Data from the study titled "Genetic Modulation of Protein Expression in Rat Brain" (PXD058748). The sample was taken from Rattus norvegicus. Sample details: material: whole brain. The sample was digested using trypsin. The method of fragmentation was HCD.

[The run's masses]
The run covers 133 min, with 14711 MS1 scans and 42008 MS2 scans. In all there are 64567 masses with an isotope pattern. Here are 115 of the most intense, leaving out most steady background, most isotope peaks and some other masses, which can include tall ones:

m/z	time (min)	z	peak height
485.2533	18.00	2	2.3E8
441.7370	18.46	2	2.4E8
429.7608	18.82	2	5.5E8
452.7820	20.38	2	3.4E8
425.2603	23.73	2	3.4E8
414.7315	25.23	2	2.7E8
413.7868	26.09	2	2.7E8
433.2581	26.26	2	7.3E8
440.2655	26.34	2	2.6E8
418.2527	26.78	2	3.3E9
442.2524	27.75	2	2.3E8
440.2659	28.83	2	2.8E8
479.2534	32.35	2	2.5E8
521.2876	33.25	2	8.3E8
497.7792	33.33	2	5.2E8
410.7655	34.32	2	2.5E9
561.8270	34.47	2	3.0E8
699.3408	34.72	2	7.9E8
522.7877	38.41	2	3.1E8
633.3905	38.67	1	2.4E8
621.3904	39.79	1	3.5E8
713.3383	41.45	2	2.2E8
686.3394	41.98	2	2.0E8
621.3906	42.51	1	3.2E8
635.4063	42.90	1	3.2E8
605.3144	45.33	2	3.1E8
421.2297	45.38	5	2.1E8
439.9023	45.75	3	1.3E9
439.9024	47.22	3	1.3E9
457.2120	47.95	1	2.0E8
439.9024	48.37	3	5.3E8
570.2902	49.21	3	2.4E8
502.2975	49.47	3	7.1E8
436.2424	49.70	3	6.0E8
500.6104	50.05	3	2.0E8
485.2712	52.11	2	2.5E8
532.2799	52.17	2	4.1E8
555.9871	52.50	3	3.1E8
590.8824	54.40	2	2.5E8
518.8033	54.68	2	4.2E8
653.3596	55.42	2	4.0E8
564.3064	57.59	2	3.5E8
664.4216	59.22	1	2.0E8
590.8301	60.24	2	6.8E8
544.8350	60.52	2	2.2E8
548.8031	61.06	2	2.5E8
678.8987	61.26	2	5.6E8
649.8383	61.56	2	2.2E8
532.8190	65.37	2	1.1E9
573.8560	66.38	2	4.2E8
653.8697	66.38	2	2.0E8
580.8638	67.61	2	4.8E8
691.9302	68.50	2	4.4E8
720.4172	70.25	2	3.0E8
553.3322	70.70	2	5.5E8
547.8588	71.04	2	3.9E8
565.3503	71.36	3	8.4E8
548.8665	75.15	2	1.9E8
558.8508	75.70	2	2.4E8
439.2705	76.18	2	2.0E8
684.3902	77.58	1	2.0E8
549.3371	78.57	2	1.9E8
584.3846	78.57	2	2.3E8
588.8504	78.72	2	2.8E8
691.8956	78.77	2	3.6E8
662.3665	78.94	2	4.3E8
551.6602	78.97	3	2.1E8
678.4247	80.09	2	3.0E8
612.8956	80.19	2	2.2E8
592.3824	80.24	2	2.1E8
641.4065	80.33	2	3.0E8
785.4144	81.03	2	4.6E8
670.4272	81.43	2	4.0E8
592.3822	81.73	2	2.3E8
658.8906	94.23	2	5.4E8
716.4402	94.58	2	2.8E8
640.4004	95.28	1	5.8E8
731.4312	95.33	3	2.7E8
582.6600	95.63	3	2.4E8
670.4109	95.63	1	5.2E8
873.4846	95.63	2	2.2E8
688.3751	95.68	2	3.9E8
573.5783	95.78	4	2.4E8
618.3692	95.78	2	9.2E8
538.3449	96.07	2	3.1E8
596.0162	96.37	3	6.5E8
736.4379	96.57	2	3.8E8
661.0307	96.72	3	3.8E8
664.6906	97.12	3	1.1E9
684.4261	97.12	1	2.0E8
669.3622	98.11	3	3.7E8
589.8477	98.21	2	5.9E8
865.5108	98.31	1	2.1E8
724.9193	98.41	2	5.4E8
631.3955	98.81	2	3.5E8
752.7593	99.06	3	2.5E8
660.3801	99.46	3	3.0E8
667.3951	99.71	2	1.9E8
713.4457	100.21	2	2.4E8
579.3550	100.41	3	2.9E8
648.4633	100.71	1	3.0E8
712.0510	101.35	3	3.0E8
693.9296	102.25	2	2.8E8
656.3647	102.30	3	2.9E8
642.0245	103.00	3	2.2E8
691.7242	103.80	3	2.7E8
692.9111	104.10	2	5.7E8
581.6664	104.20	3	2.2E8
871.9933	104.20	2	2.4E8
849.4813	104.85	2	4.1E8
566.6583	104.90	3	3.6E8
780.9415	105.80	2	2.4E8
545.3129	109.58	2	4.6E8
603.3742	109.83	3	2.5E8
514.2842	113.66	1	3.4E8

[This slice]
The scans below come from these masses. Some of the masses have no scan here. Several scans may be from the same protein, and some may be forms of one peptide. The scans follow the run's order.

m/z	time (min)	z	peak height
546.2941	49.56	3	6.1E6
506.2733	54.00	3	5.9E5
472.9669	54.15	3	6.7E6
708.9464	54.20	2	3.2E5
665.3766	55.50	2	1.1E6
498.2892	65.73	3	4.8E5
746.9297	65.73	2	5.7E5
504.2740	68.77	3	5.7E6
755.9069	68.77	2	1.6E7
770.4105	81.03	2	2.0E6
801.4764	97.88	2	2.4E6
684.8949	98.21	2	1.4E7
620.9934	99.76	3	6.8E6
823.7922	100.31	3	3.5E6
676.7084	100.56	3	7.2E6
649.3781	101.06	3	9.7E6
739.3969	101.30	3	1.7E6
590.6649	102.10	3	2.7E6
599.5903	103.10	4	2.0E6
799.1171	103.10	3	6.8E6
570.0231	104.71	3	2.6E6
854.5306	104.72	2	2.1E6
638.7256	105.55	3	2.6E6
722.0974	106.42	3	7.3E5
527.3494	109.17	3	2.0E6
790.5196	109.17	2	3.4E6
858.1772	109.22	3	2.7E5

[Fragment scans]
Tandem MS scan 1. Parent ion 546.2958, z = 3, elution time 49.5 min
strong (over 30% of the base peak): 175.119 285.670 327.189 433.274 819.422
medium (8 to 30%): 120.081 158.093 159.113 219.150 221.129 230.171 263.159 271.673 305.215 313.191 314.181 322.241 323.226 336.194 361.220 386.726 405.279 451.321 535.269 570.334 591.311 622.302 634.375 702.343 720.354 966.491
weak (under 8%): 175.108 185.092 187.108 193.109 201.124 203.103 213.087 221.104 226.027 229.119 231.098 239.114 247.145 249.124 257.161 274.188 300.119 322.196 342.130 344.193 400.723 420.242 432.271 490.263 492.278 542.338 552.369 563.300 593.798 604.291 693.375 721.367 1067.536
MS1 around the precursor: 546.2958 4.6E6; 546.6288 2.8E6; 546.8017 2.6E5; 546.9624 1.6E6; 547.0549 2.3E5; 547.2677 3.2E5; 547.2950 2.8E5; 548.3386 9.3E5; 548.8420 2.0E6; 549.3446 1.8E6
Peak annotations:
* 120.08 = F immonium
* 158.09 = y1-NH3+
* 159.11 = int SV-CO
* 175.12 = y1+
* 187.11 = int SV
* 201.12 = int VE-CO
* 203.10 = int ET-CO
* 213.09 = int ET-H2O
* 219.15 = int FV-CO
* 221.10 = int HT-H2O
* 221.13 = int TF-CO
* 229.12 = int VE
* 231.10 = int ET
* 239.11 = int HT
* 247.15 = int FV
* 249.12 = int TF
* 257.16 = y2-NH3+
* 274.19 = y2+
* 285.67 = b2++
* 305.22 = whole tag
* 327.19 = b3-H2O++
* 336.19 = b3++
* 344.19 = y3-NH3+
* 361.22 = y3+
* 400.72 = b4-H2O++
* 405.28 = a1+
* 433.27 = b1+
* 490.26 = y4+
* 542.34 = a2+
* 570.33 = b2+
* 591.31 = y5+
* 593.80 = y10-H2O++
* 702.34 = y6-H2O+
* 720.35 = y6+
* 819.42 = y7+
* 966.49 = y8+
* 1067.54 = y9+
Potential peptides: {"[TMTpro]-QHTFVETESVR": "99%"}
Source protein: Coatomer subunit delta (Arcn1, Q66H80)

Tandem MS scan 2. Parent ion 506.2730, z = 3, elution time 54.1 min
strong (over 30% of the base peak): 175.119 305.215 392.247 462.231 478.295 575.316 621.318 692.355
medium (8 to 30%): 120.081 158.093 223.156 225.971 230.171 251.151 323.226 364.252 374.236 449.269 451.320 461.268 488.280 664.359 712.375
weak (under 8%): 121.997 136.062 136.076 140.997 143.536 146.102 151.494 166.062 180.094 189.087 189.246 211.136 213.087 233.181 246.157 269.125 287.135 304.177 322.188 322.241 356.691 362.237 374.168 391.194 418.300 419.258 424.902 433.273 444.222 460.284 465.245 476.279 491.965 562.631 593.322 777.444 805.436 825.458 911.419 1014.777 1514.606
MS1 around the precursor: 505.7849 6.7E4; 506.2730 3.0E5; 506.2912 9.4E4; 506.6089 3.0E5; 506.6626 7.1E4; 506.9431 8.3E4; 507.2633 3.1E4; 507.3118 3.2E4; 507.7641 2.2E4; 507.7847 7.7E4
Peak annotations:
* 158.09 = y1-NH3+
* 175.12 = y1+
* 223.16 = int LH-CO
* 251.15 = int LH
* 287.14 = y2-NH3+
* 305.22 = whole tag
* 322.19 = int ALH
* 356.69 = y6++
* 364.25 = a1+
* 374.17 = y3-NH3+
* 391.19 = y3+
* 392.25 = b1+
* 444.22 = y4-H2O+
* 462.23 = y4+
* 575.32 = y5+
* 593.32 = a3+
* 621.32 = b3+
* 664.36 = a4+
* 692.36 = b4+
* 712.38 = y6+
* 777.44 = a5+
* 805.44 = b5+
* 825.46 = y7+
Potential peptides: {"[TMTpro]-SDNALHLASER": "99%"}
Source protein: Prickle planar cell polarity protein 2 (Prickle2, A0ABK0LLG8)

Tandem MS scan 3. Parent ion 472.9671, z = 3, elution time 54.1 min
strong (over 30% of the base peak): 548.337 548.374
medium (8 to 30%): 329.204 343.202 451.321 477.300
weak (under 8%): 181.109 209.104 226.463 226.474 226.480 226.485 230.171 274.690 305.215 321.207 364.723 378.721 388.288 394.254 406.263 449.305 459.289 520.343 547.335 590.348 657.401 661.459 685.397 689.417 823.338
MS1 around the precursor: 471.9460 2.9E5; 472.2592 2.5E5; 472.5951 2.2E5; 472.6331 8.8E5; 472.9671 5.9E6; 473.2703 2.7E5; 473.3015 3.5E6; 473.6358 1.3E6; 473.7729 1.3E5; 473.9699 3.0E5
Peak annotations:
* 181.11 = int AH-CO
* 209.10 = int AH
* 274.69 = y2++
* 305.22 = whole tag
* 343.20 = b4++
* 378.72 = b5++
* 406.26 = b1+
* 449.31 = a2+
* 451.32 = y1+
* 459.29 = b2-H2O+
* 477.30 = b2+
* 520.34 = a3+
* 548.34 = b3+
* 548.37 = y2+
* 657.40 = a4+
* 661.46 = y3+
* 685.40 = b4+
Potential peptides: {"[TMTpro]-TAAHAIPK[TMTpro]": "99%"}
Source protein: AP-3 complex subunit beta (Ap3b2, A0ABK0LE23)

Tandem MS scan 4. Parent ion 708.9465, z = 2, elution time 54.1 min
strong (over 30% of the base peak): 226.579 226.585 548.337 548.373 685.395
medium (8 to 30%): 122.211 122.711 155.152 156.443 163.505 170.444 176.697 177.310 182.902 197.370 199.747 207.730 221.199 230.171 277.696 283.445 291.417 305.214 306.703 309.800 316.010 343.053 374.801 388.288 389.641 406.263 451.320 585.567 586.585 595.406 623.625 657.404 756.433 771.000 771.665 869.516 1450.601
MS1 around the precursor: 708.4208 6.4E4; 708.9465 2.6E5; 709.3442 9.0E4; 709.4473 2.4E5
Same neutral mass as scan 3, at another charge and at about the same time. Recurring here: that scan's b1+, b3+, b4+, y1+ and y2+.
Peak annotations:
* 305.21 = whole tag
* 406.26 = b1+
* 451.32 = y1+
* 548.34 = b3+
* 548.37 = y2+
* 657.40 = a4+
* 685.40 = b4+
* 756.43 = b5+
* 869.52 = b6+
Potential peptides: {"[TMTpro]-TAAHAIPK[TMTpro]": "98%"}
Source protein: AP-3 complex subunit beta (Ap3b2, A0ABK0LE23)

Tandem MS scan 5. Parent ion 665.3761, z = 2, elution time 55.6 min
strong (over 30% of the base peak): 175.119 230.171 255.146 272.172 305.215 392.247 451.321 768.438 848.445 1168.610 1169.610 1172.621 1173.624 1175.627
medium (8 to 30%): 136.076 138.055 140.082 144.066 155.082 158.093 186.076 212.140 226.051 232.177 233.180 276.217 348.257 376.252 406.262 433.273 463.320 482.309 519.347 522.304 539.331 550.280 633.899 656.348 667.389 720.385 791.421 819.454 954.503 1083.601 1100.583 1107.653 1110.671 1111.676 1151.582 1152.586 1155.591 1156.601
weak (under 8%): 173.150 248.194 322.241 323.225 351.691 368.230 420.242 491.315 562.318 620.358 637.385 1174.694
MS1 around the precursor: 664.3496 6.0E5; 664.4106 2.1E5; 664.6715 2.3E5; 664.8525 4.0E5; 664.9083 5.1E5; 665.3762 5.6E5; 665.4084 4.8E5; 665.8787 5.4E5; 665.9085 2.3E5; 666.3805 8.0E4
Peak annotations:
* 158.09 = y1-NH3+
* 175.12 = y1+
* 255.15 = y2-NH3+
* 272.17 = y2+
* 305.22 = whole tag
* 348.26 = a1+
* 368.23 = y3-NH3+
* 376.25 = b1+
* 433.27 = b2+
* 482.31 = y4+
* 522.30 = y5-NH3+
* 539.33 = y5+
* 562.32 = b3+
* 667.39 = y7+
* 720.39 = b5+
* 768.44 = y8+
* 791.42 = b6+
* 848.45 = b7+
* 954.50 = y10+
Potential peptides: {"[TMTpro]-AGETGAGPLPR": "99%"}
Source protein: DM1 locus, WD repeat containing (Dmwd, F1M3D2)

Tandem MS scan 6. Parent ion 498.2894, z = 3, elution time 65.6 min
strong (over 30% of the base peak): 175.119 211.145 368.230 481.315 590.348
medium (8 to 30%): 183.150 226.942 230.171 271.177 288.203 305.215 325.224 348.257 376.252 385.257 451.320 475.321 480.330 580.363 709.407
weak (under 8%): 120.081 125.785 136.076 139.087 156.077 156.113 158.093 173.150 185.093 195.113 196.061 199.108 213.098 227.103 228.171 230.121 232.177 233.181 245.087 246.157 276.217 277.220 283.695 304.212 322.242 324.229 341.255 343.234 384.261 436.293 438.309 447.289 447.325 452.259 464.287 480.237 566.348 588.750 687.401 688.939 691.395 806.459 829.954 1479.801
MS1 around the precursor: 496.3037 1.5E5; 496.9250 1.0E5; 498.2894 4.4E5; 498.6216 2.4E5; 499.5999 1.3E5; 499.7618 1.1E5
Peak annotations:
* 305.22 = whole tag
* 348.26 = a1+
* 376.25 = b1+
* 447.33 = a2+
* 451.32 = y1+
* 452.26 = y5++
* 475.32 = b2+
* 580.36 = y2+
* 590.35 = b3+
* 687.40 = b4+
* 691.40 = y3-H2O+
* 709.41 = y3+
* 806.46 = y4+
Potential peptides: {"[TMTpro]-AVDPPEEK[TMTpro]": "99%"}
Source protein: Ankyrin 3 (Ank3, A0ABK0M8U1)

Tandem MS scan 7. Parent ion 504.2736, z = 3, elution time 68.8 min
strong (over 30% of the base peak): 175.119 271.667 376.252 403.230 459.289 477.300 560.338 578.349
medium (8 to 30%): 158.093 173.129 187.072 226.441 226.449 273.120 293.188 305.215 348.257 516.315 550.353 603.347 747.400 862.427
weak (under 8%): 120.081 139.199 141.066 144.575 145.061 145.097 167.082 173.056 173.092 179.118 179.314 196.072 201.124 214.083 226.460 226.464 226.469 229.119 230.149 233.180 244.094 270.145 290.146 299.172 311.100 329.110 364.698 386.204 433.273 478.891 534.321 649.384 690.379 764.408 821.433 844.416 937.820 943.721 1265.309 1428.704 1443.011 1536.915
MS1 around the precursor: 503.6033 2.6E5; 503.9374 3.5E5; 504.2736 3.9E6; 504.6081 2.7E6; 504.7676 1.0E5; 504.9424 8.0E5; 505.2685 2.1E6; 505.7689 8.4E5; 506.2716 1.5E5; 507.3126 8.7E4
Peak annotations:
* 145.06 = int GS
* 145.10 = int TA-CO
* 158.09 = y1-NH3+
* 173.06 = int DG
* 173.09 = int TA
* 173.13 = int SI-CO
* 175.12 = y1+
* 187.07 = int AD
* 201.12 = int SI
* 229.12 = int LD
* 244.09 = int ADG
* 273.12 = y2-NH3+
* 290.15 = y2+
* 305.22 = whole tag
* 348.26 = a1+
* 376.25 = b1+
* 386.20 = y3-NH3+
* 403.23 = y3+
* 459.29 = b2-H2O+
* 477.30 = b2+
* 516.32 = y4+
* 550.35 = a3+
* 560.34 = b3-H2O+
* 578.35 = b3+
* 603.35 = y5+
* 649.38 = b4+
* 690.38 = y6+
* 747.40 = y7+
* 764.41 = b5+
* 821.43 = b6+
* 844.42 = y8-H2O+
* 862.43 = y8+
Potential peptides: {"[TMTpro]-ATTADGSSILDR": "99%"}
Source protein: COP9 signalosome complex subunit 4 (Cops4, Q68FS2)

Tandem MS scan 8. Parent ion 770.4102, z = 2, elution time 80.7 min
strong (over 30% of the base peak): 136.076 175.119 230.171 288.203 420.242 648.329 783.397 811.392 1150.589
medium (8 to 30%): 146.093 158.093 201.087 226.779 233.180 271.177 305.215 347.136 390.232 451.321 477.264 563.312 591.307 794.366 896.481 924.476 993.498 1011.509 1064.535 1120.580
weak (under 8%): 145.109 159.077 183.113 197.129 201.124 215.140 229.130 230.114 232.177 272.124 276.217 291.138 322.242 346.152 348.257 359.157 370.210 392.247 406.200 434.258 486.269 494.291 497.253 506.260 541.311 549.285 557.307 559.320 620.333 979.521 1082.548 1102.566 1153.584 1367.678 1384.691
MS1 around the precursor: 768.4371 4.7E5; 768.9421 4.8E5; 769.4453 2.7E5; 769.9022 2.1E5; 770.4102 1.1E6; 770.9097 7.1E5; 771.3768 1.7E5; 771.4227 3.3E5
Peak annotations:
* 158.09 = y1-NH3+
* 175.12 = y1+
* 230.11 = int SAA
* 271.18 = y2-NH3+
* 272.12 = int AAE
* 288.20 = y2+
* 305.22 = whole tag
* 359.16 = int SAAE
* 392.25 = a1+
* 420.24 = b1+
* 477.26 = b2+
* 541.31 = y5-H2O+
* 559.32 = y5+
* 563.31 = a3+
* 591.31 = b3+
* 620.33 = a4+
* 648.33 = b4+
* 1102.57 = y11-H2O+
* 1120.58 = y11+
Potential peptides: {"[TMTpro]-DGNGFVSAAELR": "99%"}
Source protein: Calmodulin-like protein 3 (Calml3, Q5U206)

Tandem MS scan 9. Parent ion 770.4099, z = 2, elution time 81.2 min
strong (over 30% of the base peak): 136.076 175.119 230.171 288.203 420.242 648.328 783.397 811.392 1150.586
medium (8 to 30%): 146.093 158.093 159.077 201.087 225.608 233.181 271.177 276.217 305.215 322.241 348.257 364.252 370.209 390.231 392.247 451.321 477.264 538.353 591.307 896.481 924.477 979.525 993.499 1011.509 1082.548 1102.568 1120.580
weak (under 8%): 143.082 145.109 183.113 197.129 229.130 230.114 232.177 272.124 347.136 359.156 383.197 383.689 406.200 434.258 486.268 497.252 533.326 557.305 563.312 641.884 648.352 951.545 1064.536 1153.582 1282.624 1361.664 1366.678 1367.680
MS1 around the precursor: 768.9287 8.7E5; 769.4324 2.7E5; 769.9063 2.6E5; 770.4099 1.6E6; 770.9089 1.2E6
Same precursor as scan 8 and at about the same time. Recurring here: that scan's b1+, b2+, b3+, b4+, y1+, y2+ and y11+.
Peak annotations:
* 158.09 = y1-NH3+
* 175.12 = y1+
* 230.11 = int SAA
* 271.18 = y2-NH3+
* 272.12 = int AAE
* 288.20 = y2+
* 305.22 = whole tag
* 359.16 = int SAAE
* 392.25 = a1+
* 420.24 = b1+
* 477.26 = b2+
* 563.31 = a3+
* 591.31 = b3+
* 648.33 = b4+
* 1102.57 = y11-H2O+
* 1120.58 = y11+
Potential peptides: {"[TMTpro]-DGNGFVSAAELR": "99%"}
Source protein: Calmodulin-like protein 3 (Calml3, Q5U206)

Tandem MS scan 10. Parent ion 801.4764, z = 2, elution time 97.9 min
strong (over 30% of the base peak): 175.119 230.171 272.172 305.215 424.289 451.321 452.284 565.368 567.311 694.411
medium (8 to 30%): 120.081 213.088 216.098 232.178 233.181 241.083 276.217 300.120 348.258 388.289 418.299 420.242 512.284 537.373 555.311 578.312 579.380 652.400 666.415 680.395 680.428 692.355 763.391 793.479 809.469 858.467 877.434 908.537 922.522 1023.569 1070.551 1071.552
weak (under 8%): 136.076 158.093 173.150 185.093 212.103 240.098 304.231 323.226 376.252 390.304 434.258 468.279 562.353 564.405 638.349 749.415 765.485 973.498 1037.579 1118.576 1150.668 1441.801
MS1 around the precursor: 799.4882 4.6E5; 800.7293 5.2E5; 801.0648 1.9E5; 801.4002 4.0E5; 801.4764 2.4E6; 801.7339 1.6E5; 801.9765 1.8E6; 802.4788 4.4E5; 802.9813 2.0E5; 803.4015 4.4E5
Peak annotations:
* 120.08 = F immonium
* 305.22 = whole tag
* 424.29 = a1+
* 451.32 = y1+
* 452.28 = b1+
* 537.37 = a2+
* 562.35 = y2-NH3+
* 565.37 = b2+
* 579.38 = y2+
* 666.42 = a3+
* 680.43 = y3+
* 694.41 = b3+
* 765.49 = a4+
* 793.48 = b4+
* 809.47 = y4+
* 908.54 = y5+
* 922.52 = b5+
* 1023.57 = b6+
* 1037.58 = y6+
* 1150.67 = y7+
Potential peptides: {"[TMTpro]-FLEVETQK[TMTpro]": "50%", "[TMTpro]-FIEVETQK[TMTpro]": "50%"}
The sequence fits with Ile and with Leu.
Source protein: Mitochondrial import inner membrane translocase subunit Tim8 A (Timm8a, Q9WVA1)

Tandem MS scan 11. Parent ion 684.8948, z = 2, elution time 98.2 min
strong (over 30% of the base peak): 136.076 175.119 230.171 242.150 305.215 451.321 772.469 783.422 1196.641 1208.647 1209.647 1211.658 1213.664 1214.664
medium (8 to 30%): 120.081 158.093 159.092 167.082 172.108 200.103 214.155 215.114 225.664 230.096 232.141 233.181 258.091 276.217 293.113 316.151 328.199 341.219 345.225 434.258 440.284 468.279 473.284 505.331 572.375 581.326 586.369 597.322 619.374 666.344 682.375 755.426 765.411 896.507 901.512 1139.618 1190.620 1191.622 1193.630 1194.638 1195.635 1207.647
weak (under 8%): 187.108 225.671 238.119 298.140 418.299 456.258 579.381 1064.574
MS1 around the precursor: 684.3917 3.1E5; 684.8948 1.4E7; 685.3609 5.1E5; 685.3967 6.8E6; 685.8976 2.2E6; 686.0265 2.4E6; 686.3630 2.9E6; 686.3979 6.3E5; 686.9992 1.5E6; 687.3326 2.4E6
Peak annotations:
* 136.08 = Y immonium
* 158.09 = y1-NH3+
* 175.12 = y1+
* 215.11 = y2-NH3+
* 232.14 = y2+
* 298.14 = int ESV-H2O
* 305.22 = whole tag
* 316.15 = int ESV
* 328.20 = y3-NH3+
* 341.22 = int VLQ
* 345.23 = y3+
* 440.28 = a1+
* 456.26 = y4-NH3+
* 468.28 = b1+
* 473.28 = y4+
* 586.37 = y5+
* 597.32 = b2+
* 666.34 = b3-H2O+
* 755.43 = a4+
* 765.41 = b4-H2O+
* 772.47 = y7+
* 783.42 = b4+
* 896.51 = b5+
* 901.51 = y8+
Potential peptides: {"[TMTpro]-YESVLQLGR": "99%"}
Source protein: Arfaptin-2 (Arfip2, Q6AY65)

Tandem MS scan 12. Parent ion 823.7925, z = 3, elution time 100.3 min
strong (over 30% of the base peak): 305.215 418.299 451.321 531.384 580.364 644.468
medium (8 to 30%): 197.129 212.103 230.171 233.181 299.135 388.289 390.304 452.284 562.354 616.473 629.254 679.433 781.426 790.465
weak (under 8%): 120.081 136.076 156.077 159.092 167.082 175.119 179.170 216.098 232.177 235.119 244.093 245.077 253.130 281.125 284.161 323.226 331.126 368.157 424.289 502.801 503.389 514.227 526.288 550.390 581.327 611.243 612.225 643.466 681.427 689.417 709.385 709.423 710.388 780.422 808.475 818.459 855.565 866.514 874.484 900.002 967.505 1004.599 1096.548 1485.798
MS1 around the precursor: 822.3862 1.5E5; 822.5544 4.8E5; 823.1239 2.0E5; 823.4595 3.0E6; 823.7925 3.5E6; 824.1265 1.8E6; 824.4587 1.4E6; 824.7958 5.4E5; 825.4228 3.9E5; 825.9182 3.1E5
Peak annotations:
* 212.10 = int PN
* 216.10 = int SQ
* 244.09 = int QD
* 245.08 = int DE
* 281.13 = int PNS-H2O
* 299.14 = int PNS
* 305.22 = whole tag
* 331.13 = int SQD
* 390.30 = a1+
* 418.30 = b1+
* 451.32 = y1+
* 503.39 = a2+
* 514.23 = int PNSSQ
* 526.29 = y6-NH3++
* 531.38 = b2+
* 562.35 = y2-H2O+
* 580.36 = y2+
* 616.47 = a3+
* 629.25 = int PNSSQD
* 644.47 = b3+
* 679.43 = y3+
* 790.47 = y4-H2O+
* 808.48 = y4+
* 855.57 = b5+
* 1004.60 = y6-CH4SO+
Potential peptides: {"[TMTpro]-ILLPNSSQDELM[Oxidation]EVEK[TMTpro]": "90%"}
Source protein: Serine/arginine repetitive matrix 2 (Srrm2, A0A8I6A2Y2)

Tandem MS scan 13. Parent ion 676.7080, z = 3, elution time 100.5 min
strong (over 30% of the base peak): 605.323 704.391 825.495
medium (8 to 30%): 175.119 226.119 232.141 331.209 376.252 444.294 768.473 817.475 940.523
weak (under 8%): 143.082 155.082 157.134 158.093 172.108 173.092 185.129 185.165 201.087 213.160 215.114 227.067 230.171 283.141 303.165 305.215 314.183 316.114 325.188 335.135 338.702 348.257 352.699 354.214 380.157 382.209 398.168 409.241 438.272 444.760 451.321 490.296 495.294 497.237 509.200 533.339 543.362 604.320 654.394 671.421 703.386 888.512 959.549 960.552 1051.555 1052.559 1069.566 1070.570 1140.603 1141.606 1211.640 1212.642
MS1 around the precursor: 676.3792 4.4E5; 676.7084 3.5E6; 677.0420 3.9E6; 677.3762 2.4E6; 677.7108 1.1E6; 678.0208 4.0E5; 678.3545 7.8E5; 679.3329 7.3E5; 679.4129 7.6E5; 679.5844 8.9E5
Peak annotations:
* 143.08 = int AA
* 155.08 = int GP
* 157.13 = int IA-CO
* 158.09 = y1-NH3+
* 173.09 = int AE-CO
* 175.12 = y1+
* 185.13 = int IA
* 185.17 = int VI-CO
* 201.09 = int AE
* 213.16 = int VI
* 215.11 = y2-NH3+
* 226.12 = int PQ
* 232.14 = y2+
* 283.14 = int GPQ
* 305.22 = whole tag
* 314.18 = y3-NH3+
* 316.11 = int AED
* 325.19 = int PQV
* 331.21 = y3+
* 348.26 = a1+
* 376.25 = b1+
* 382.21 = int GPQV
* 398.17 = int DGPQ
* 438.27 = int PQVL
* 444.29 = y4+
* 490.30 = b2+
* 543.36 = y5+
* 605.32 = b3+
* 654.39 = y6-NH3+
* 671.42 = y6+
* 704.39 = b4+
* 768.47 = y7+
* 817.48 = b5+
* 825.50 = y8+
* 888.51 = b6+
* 940.52 = y9+
* 959.55 = b7+
* 960.55 = b7+ 13C
* 1051.56 = y10-H2O+
* 1052.56 = y10-H2O+ 13C
* 1069.57 = y10+
* 1070.57 = y10+ 13C
* 1140.60 = y11+
* 1211.64 = y12+
Potential peptides: {"[TMTpro]-ANDVIAAEDGPQVLVGR": "99%"}
Source protein: Membrane-associated phosphatidylinositol transfer protein 3 (Pitpnm3, M0RDK4)

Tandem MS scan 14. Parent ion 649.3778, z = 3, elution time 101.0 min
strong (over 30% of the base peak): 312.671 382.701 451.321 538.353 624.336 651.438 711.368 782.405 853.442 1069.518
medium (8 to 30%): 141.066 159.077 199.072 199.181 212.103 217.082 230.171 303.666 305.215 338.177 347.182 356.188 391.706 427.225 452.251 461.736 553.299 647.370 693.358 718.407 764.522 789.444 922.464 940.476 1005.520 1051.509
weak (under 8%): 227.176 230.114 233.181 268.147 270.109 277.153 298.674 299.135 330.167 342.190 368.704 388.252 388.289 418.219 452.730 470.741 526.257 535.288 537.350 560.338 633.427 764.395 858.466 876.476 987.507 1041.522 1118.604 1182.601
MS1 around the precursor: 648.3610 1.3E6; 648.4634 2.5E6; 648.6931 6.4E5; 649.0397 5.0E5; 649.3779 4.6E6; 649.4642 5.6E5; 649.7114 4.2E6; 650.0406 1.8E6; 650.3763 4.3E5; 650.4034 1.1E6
Peak annotations:
* 141.07 = int AS-H2O
* 159.08 = int AS
* 199.07 = int SE-H2O
* 199.18 = int LI-CO
* 212.10 = int ASA-H2O
* 217.08 = int SE
* 227.18 = int LI
* 230.11 = int ASA
* 305.22 = whole tag
* 330.17 = int SEL
* 451.32 = y1+
* 452.25 = b1+
* 535.29 = b2-H2O+
* 538.35 = y2+
* 553.30 = b2+
* 560.34 = b3-CH4SO+
* 624.34 = b3+
* 633.43 = y3-H2O+
* 647.37 = b4-CH4SO+
* 651.44 = y3+
* 693.36 = b4-H2O+
* 711.37 = b4+
* 718.41 = b5-CH4SO+
* 764.40 = b5-H2O+
* 764.52 = y4+
* 782.41 = b5+
* 789.44 = b6-CH4SO+
* 853.44 = b6+
* 876.48 = b7-CH4SO+
* 922.46 = b7-H2O+
* 940.48 = b7+
* 1005.52 = b8-CH4SO+
* 1041.52 = a8+
* 1051.51 = b8-H2O+
* 1069.52 = b8+
* 1118.60 = b9-CH4SO+
* 1182.60 = b9+
Potential peptides: {"[TMTpro]-M[Oxidation]TASAASELILSK[TMTpro]": "99%"}
Source protein: Calcium-dependent secretion activator 1 (Cadps, Q62717)

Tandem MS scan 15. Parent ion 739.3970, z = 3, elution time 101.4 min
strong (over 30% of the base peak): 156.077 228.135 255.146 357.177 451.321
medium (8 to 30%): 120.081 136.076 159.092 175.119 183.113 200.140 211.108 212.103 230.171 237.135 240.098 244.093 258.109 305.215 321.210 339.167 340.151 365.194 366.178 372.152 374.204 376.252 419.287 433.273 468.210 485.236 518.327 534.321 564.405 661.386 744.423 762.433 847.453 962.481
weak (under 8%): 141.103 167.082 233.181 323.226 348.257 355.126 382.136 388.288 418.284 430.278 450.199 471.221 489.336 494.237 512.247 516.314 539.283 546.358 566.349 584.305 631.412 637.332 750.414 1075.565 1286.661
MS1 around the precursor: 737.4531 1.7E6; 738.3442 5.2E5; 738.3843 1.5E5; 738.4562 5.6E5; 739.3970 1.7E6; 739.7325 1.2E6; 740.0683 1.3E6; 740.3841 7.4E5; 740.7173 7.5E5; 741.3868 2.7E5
Peak annotations:
* 175.12 = y1+
* 305.22 = whole tag
* 348.26 = a1+
* 365.19 = y6-NH3++
* 376.25 = b1+
* 489.34 = b2+
* 516.31 = y4+
* 546.36 = b3+
* 661.39 = b4+
* 744.42 = b5-H2O+
* 762.43 = b5+
* 847.45 = y7+
* 962.48 = y8+
* 1075.57 = y9+
* 1286.66 = y11+
Potential peptides: {"[TMTpro]-ALGDTPAPNIDTTELVER": "99%"}
Source protein: Aminopeptidase N (Anpep, P15684)

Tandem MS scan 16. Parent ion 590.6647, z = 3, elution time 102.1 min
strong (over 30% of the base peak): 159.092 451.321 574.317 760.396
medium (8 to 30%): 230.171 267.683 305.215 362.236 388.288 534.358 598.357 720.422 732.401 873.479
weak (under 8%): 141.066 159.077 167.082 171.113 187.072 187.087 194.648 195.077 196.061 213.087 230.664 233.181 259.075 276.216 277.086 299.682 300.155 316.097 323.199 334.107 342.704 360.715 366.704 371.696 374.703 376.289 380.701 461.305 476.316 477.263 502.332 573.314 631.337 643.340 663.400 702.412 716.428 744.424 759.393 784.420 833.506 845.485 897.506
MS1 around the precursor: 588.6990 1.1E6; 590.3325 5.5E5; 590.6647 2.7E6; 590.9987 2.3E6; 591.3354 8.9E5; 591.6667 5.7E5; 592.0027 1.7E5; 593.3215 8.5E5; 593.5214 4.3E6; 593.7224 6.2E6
Peak annotations:
* 159.08 = int GE-CO
* 159.09 = W immonium
* 171.11 = int LG
* 187.07 = int GE
* 213.09 = int PD
* 259.08 = int EM[Oxidation]-H2O
* 267.68 = y2-CH4SO++
* 277.09 = int EM[Oxidation]
* 299.68 = y2++
* 300.16 = int LGE
* 305.22 = whole tag
* 316.10 = int GEM[Oxidation]-H2O
* 334.11 = int GEM[Oxidation]
* 362.24 = b1+
* 451.32 = y1+
* 534.36 = y2-CH4SO+
* 574.32 = b3+
* 598.36 = y2+
* 663.40 = y3-CH4SO+
* 720.42 = y4-CH4SO+
* 732.40 = a4+
* 760.40 = b4+
* 784.42 = y4+
* 833.51 = y5-CH4SO+
* 845.49 = a5+
* 873.48 = b5+
* 897.51 = y5+
Potential peptides: {"[TMTpro]-GPDWILGEM[Oxidation]K[TMTpro]": "99%"}
Source protein: NADH dehydrogenase [ubiquinone] flavoprotein 1, mitochondrial (Ndufv1, A0A8I6ALF5)

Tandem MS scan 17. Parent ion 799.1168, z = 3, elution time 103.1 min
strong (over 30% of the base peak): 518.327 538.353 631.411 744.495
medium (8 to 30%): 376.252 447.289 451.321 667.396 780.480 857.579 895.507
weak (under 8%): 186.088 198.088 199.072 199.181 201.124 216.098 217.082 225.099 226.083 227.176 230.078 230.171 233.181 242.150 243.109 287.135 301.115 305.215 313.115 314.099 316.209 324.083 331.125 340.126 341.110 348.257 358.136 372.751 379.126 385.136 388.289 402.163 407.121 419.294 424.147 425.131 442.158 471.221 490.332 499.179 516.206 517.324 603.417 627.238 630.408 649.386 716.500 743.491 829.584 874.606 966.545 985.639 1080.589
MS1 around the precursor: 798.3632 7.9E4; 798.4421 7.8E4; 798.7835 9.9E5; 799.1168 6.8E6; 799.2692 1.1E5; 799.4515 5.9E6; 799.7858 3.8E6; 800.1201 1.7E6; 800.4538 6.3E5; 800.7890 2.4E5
Peak annotations:
* 186.09 = int NA
* 198.09 = int TN-H2O
* 199.07 = int DT-H2O
* 199.18 = int LL-CO
* 216.10 = int TN
* 217.08 = int DT
* 227.18 = int LL
* 230.08 = int ND
* 242.15 = int LQ
* 243.11 = int QN
* 287.14 = int TNA
* 301.12 = int NAD
* 305.22 = whole tag
* 313.12 = int NDT-H2O
* 331.13 = int NDT
* 348.26 = a1+
* 358.14 = int QND
* 376.25 = b1+
* 402.16 = int DTNA
* 419.29 = a2+
* 447.29 = b2+
* 451.32 = y1+
* 471.22 = int LQND
* 490.33 = a3+
* 518.33 = b3+
* 538.35 = y2+
* 603.42 = a4+
* 631.41 = b4+
* 649.39 = y3-H2O+
* 667.40 = y3+
* 716.50 = a5+
* 744.50 = b5+
* 780.48 = y4+
* 829.58 = a6+
* 857.58 = b6+
* 895.51 = y5+
* 966.55 = y6+
* 985.64 = b7+
* 1080.59 = y7+
Potential peptides: {"[TMTpro]-AAALLLQNDTNADIESK[TMTpro]": "99%"}
Source protein: Ankyrin 3 (Ank3, A0ABK0M8U1)

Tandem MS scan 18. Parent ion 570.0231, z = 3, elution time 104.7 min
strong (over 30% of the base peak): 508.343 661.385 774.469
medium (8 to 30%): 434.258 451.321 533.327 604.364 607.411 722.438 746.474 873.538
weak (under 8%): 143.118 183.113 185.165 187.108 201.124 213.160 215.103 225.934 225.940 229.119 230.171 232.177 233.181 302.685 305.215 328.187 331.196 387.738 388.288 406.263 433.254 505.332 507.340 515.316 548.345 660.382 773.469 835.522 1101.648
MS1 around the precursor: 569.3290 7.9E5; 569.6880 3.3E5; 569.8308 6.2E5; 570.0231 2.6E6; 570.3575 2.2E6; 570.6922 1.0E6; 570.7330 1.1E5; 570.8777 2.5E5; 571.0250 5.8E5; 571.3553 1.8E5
Peak annotations:
* 185.17 = int IV-CO
* 187.11 = int DV-CO
* 201.12 = int LD-CO
* 213.16 = int IV
* 215.10 = int DV
* 229.12 = int LD
* 305.22 = whole tag
* 328.19 = int VLD
* 406.26 = a1+
* 434.26 = b1+
* 451.32 = y1+
* 505.33 = a2+
* 508.34 = y2+
* 515.32 = b2-H2O+
* 533.33 = b2+
* 604.36 = b3+
* 607.41 = y3+
* 661.39 = b4+
* 722.44 = y4+
* 746.47 = a5+
* 774.47 = b5+
* 835.52 = y5+
* 873.54 = b6+
* 1101.65 = b8+
Potential peptides: {"[TMTpro]-EVAGIVLDVGK[TMTpro]": "99%"}
Source protein: Crystallin zeta like 1 (Cryzl1, Q5XI39)

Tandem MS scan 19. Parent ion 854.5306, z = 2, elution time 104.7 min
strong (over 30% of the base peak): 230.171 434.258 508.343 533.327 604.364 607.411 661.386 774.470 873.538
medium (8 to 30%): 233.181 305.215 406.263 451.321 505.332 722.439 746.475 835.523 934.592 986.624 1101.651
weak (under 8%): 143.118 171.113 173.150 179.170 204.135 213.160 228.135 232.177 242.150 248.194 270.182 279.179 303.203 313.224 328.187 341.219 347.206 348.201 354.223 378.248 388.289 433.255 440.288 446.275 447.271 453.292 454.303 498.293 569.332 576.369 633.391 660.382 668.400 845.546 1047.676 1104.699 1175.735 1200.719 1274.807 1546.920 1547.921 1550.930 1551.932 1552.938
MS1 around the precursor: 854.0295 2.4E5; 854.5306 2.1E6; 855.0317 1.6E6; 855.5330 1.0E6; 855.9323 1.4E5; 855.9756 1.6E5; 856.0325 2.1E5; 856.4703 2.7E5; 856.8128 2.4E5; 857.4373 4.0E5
Same neutral mass as scan 18, in a different charge state and at about the same time. Shared peaks include that scan's b5+, b6+, b8+, y1+, y2+, y3+, y4+ and y5+.
Peak annotations:
* 143.12 = int VA-CO
* 171.11 = int VA
* 213.16 = int IV
* 228.14 = int VAG
* 242.15 = int AGI
* 270.18 = int GIV
* 305.22 = whole tag
* 328.19 = int VLD
* 341.22 = int VAGI
* 406.26 = a1+
* 434.26 = b1+
* 451.32 = y1+
* 505.33 = a2+
* 508.34 = y2+
* 533.33 = b2+
* 576.37 = a3+
* 604.36 = b3+
* 607.41 = y3+
* 633.39 = a4+
* 661.39 = b4+
* 722.44 = y4+
* 746.48 = a5+
* 774.47 = b5+
* 835.52 = y5+
* 845.55 = a6+
* 873.54 = b6+
* 934.59 = y6+
* 986.62 = b7+
* 1047.68 = y7+
* 1101.65 = b8+
* 1104.70 = y8+
* 1175.74 = y9+
* 1200.72 = b9+
* 1274.81 = y10+
Potential peptides: {"[TMTpro]-EVAGIVLDVGK[TMTpro]": "99%"}
Source protein: Crystallin zeta like 1 (Cryzl1, Q5XI39)

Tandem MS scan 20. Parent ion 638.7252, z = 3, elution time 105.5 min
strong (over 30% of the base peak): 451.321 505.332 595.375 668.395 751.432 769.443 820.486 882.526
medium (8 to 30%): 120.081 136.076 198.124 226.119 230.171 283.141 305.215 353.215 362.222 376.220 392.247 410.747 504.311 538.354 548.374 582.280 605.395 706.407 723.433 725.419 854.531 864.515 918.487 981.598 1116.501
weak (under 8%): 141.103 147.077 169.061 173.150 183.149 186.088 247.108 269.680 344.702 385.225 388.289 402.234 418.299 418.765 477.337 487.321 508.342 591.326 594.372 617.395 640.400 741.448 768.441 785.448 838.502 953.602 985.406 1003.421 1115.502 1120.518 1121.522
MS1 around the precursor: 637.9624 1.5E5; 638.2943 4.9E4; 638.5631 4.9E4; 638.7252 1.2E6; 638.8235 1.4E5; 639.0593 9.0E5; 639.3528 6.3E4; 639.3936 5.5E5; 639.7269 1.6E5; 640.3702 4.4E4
Peak annotations:
* 136.08 = Y immonium
* 186.09 = int QG
* 198.12 = int PQ-CO
* 226.12 = int PQ
* 269.68 = y2++
* 283.14 = int PQG
* 305.22 = whole tag
* 353.22 = y4-H2O++
* 362.22 = y4++
* 392.25 = b1+
* 402.23 = y5-NH3++
* 410.75 = y5++
* 451.32 = y1+
* 477.34 = a2+
* 487.32 = b2-H2O+
* 505.33 = b2+
* 538.35 = y2+
* 595.38 = y3+
* 640.40 = a3+
* 668.40 = b3+
* 706.41 = y4-NH3+
* 723.43 = y4+
* 741.45 = a4+
* 751.43 = b4-H2O+
* 769.44 = b4+
* 820.49 = y5+
* 854.53 = a5+
* 864.52 = b5-H2O+
* 882.53 = b5+
* 953.60 = a6+
* 981.60 = b6+
Potential peptides: {"[TMTpro]-SLYTLVLPQGSK[TMTpro]": "99%"}
Source protein: FAST kinase domain-containing protein 4 (Tbrg4, Q5M9G9)

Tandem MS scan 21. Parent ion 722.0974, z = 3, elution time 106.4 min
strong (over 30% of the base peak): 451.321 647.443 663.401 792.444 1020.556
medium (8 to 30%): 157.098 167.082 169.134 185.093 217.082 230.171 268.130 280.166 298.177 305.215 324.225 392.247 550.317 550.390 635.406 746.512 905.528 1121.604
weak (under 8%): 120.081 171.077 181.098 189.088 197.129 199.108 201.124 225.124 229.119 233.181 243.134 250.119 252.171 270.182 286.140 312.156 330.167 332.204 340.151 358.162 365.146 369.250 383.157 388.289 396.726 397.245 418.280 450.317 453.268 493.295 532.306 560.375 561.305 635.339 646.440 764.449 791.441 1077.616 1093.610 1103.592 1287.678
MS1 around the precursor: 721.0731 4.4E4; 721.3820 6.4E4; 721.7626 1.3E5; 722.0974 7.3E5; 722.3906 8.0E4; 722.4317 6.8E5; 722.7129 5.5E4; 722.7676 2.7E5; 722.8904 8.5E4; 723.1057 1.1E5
Peak annotations:
* 157.10 = int PS-CO
* 167.08 = int PS-H2O
* 169.13 = int VP-CO
* 181.10 = int TP-H2O
* 185.09 = int PS
* 189.09 = int DT-CO
* 197.13 = int VP
* 199.11 = int TP
* 201.12 = int SL
* 217.08 = int DT
* 225.12 = int LE-H2O
* 229.12 = int LD
* 243.13 = int LE
* 268.13 = int TPS-H2O
* 280.17 = int PSL-H2O
* 286.14 = int TPS
* 298.18 = int PSL
* 305.22 = whole tag
* 312.16 = int LDT-H2O
* 324.23 = y3++
* 330.17 = int LDT
* 340.15 = int ELD-H2O
* 358.16 = int ELD
* 392.25 = b1+
* 397.25 = int PSLV
* 451.32 = y1+
* 493.30 = b2+
* 532.31 = b3-H2O+
* 550.32 = b3+
* 550.39 = y2+
* 635.41 = a4+
* 647.44 = y3+
* 663.40 = b4+
* 746.51 = y4+
* 764.45 = a5+
* 792.44 = b5+
* 905.53 = b6+
* 1020.56 = b7+
* 1093.61 = a8+
* 1103.59 = b8-H2O+
* 1121.60 = b8+
* 1287.68 = b10-H2O+
Potential peptides: {"[TMTpro]-STGLELDTPSLVPVK[TMTpro]": "99%"}
Source protein: Serine/threonine-protein phosphatase 1 regulatory subunit 10 (Ppp1r10, O55000)

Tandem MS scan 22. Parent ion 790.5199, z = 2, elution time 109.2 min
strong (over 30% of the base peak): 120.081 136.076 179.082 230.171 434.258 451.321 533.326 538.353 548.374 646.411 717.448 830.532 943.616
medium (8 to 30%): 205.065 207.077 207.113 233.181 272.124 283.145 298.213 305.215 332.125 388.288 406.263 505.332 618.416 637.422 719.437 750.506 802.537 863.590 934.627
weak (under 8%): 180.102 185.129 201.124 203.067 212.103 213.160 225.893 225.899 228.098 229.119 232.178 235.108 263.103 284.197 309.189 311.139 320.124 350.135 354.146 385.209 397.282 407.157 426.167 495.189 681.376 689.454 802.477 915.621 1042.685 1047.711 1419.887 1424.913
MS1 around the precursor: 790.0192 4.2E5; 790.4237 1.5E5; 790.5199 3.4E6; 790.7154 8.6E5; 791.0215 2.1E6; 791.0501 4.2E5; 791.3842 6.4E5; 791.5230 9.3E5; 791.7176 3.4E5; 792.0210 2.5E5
Peak annotations:
* 185.13 = int IA
* 213.16 = int VI
* 284.20 = int VIA
* 298.21 = int IAL
* 305.22 = whole tag
* 397.28 = int VIAL
* 406.26 = a1+
* 434.26 = b1+
* 451.32 = y1+
* 505.33 = a2+
* 533.33 = b2+
* 538.35 = y2+
* 618.42 = a3+
* 637.42 = y3+
* 646.41 = b3+
* 689.45 = a4+
* 717.45 = b4+
* 750.51 = y4+
* 802.54 = a5+
* 830.53 = b5+
* 863.59 = y5+
* 915.62 = a6+
* 934.63 = y6+
* 943.62 = b6+
* 1042.69 = b7+
* 1047.71 = y7+
Potential peptides: {"[TMTpro]-EVIALLVSK[TMTpro]": "99%"}
Source protein: a variant or close relative of Calcium-dependent secretion activator 1 (Cadps, Q62717)

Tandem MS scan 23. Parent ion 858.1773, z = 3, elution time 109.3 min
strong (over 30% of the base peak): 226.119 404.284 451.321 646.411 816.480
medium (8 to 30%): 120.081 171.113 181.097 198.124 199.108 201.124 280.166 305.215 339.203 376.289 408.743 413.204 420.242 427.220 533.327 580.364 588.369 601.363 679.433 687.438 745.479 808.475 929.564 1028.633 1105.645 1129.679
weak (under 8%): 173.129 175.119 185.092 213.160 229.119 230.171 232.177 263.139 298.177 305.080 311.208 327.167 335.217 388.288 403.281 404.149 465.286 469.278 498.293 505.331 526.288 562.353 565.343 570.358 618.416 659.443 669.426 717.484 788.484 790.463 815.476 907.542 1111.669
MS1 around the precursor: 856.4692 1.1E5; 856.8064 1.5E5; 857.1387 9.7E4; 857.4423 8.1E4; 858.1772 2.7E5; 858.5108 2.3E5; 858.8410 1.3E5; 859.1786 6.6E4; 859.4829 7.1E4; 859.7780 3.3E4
Peak annotations:
* 171.11 = int TP-CO
* 173.13 = int VT-CO
* 181.10 = int TP-H2O
* 185.09 = int PS
* 198.12 = int PQ-CO
* 199.11 = int TP
* 201.12 = int VT
* 213.16 = int IV
* 226.12 = int PQ
* 229.12 = int VE
* 280.17 = int VTP-H2O
* 298.18 = int VTP
* 305.22 = whole tag
* 327.17 = int TPQ
* 339.20 = int PQL
* 376.29 = a1+
* 404.28 = b1+
* 413.20 = int PSVE
* 427.22 = int PTVE
* 451.32 = y1+
* 526.29 = int PSVEI
* 562.35 = y2-H2O+
* 570.36 = b3-H2O+
* 580.36 = y2+
* 588.37 = b3+
* 659.44 = a4+
* 669.43 = b4-H2O+
* 679.43 = y3+
* 687.44 = b4+
* 788.48 = a5+
* 790.46 = y4-H2O+
* 808.48 = y4+
* 816.48 = b5+
* 907.54 = y5+
* 929.56 = b6+
* 1028.63 = b7+
* 1105.65 = y7+
* 1111.67 = b8-H2O+
* 1129.68 = b8+
Potential peptides: {"[TMTpro]-VPSVEIVTPQLPTVEVEK[TMTpro]": "99%"}
Source protein: Periaxin (Prx, A6J9D2)

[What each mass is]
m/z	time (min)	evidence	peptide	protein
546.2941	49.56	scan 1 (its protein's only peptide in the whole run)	[TMTpro]-QHTFVETESVR	Arcn1 (rests on one peptide)
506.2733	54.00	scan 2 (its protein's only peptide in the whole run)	[TMTpro]-SDNALHLASER	Prickle2 (rests on one peptide)
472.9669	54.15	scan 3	[TMTpro]-TAAHAIPK[TMTpro]	Ap3b2
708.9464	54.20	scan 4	[TMTpro]-TAAHAIPK[TMTpro]	Ap3b2
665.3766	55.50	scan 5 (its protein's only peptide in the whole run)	[TMTpro]-AGETGAGPLPR	Dmwd (rests on one peptide)
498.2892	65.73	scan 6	[TMTpro]-AVDPPEEK[TMTpro]	Ank3
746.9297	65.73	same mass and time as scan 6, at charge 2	[TMTpro]-AVDPPEEK[TMTpro]	Ank3
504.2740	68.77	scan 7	[TMTpro]-ATTADGSSILDR	Cops4
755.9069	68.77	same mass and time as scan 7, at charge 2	[TMTpro]-ATTADGSSILDR	Cops4
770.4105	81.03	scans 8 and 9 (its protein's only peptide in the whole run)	[TMTpro]-DGNGFVSAAELR	Calml3 (rests on one peptide)
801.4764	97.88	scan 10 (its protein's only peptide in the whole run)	[TMTpro]-FLEVETQK[TMTpro] (I or L uncertain)	Timm8a (rests on one peptide)
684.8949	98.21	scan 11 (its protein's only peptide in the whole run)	[TMTpro]-YESVLQLGR	Arfip2 (rests on one peptide)
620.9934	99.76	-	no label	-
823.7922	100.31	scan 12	[TMTpro]-ILLPNSSQDELM[Oxidation]EVEK[TMTpro]	Srrm2
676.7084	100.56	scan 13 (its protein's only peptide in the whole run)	[TMTpro]-ANDVIAAEDGPQVLVGR	Pitpnm3 (rests on one peptide)
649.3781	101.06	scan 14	[TMTpro]-M[Oxidation]TASAASELILSK[TMTpro]	Cadps
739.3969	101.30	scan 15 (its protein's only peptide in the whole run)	[TMTpro]-ALGDTPAPNIDTTELVER	Anpep (rests on one peptide)
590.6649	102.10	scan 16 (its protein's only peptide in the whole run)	[TMTpro]-GPDWILGEM[Oxidation]K[TMTpro]	Ndufv1 (rests on one peptide)
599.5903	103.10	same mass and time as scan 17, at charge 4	[TMTpro]-AAALLLQNDTNADIESK[TMTpro]	Ank3
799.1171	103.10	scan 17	[TMTpro]-AAALLLQNDTNADIESK[TMTpro]	Ank3
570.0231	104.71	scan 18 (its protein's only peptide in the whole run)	[TMTpro]-EVAGIVLDVGK[TMTpro]	Cryzl1 (rests on one peptide)
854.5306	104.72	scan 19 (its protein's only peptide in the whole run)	[TMTpro]-EVAGIVLDVGK[TMTpro]	Cryzl1 (rests on one peptide)
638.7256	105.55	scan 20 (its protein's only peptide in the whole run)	[TMTpro]-SLYTLVLPQGSK[TMTpro]	Tbrg4 (rests on one peptide)
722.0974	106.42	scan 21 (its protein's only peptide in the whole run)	[TMTpro]-STGLELDTPSLVPVK[TMTpro]	Ppp1r10 (rests on one peptide)
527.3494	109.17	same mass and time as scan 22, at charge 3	[TMTpro]-EVIALLVSK[TMTpro]	a variant or close relative of Cadps
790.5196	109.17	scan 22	[TMTpro]-EVIALLVSK[TMTpro]	a variant or close relative of Cadps
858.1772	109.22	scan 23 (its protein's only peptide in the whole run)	[TMTpro]-VPSVEIVTPQLPTVEVEK[TMTpro]	Prx (rests on one peptide)

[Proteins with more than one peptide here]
- Scans 6 and 17: 2 peptides of Ankyrin 3 (Ank3, A0ABK0M8U1). These scans cover residues 200-216 and 2723-2730 of its 4292 residues.
- Scans 14 and 22: 2 peptides of Calcium-dependent secretion activator 1 (Cadps, Q62717) or of its close relatives.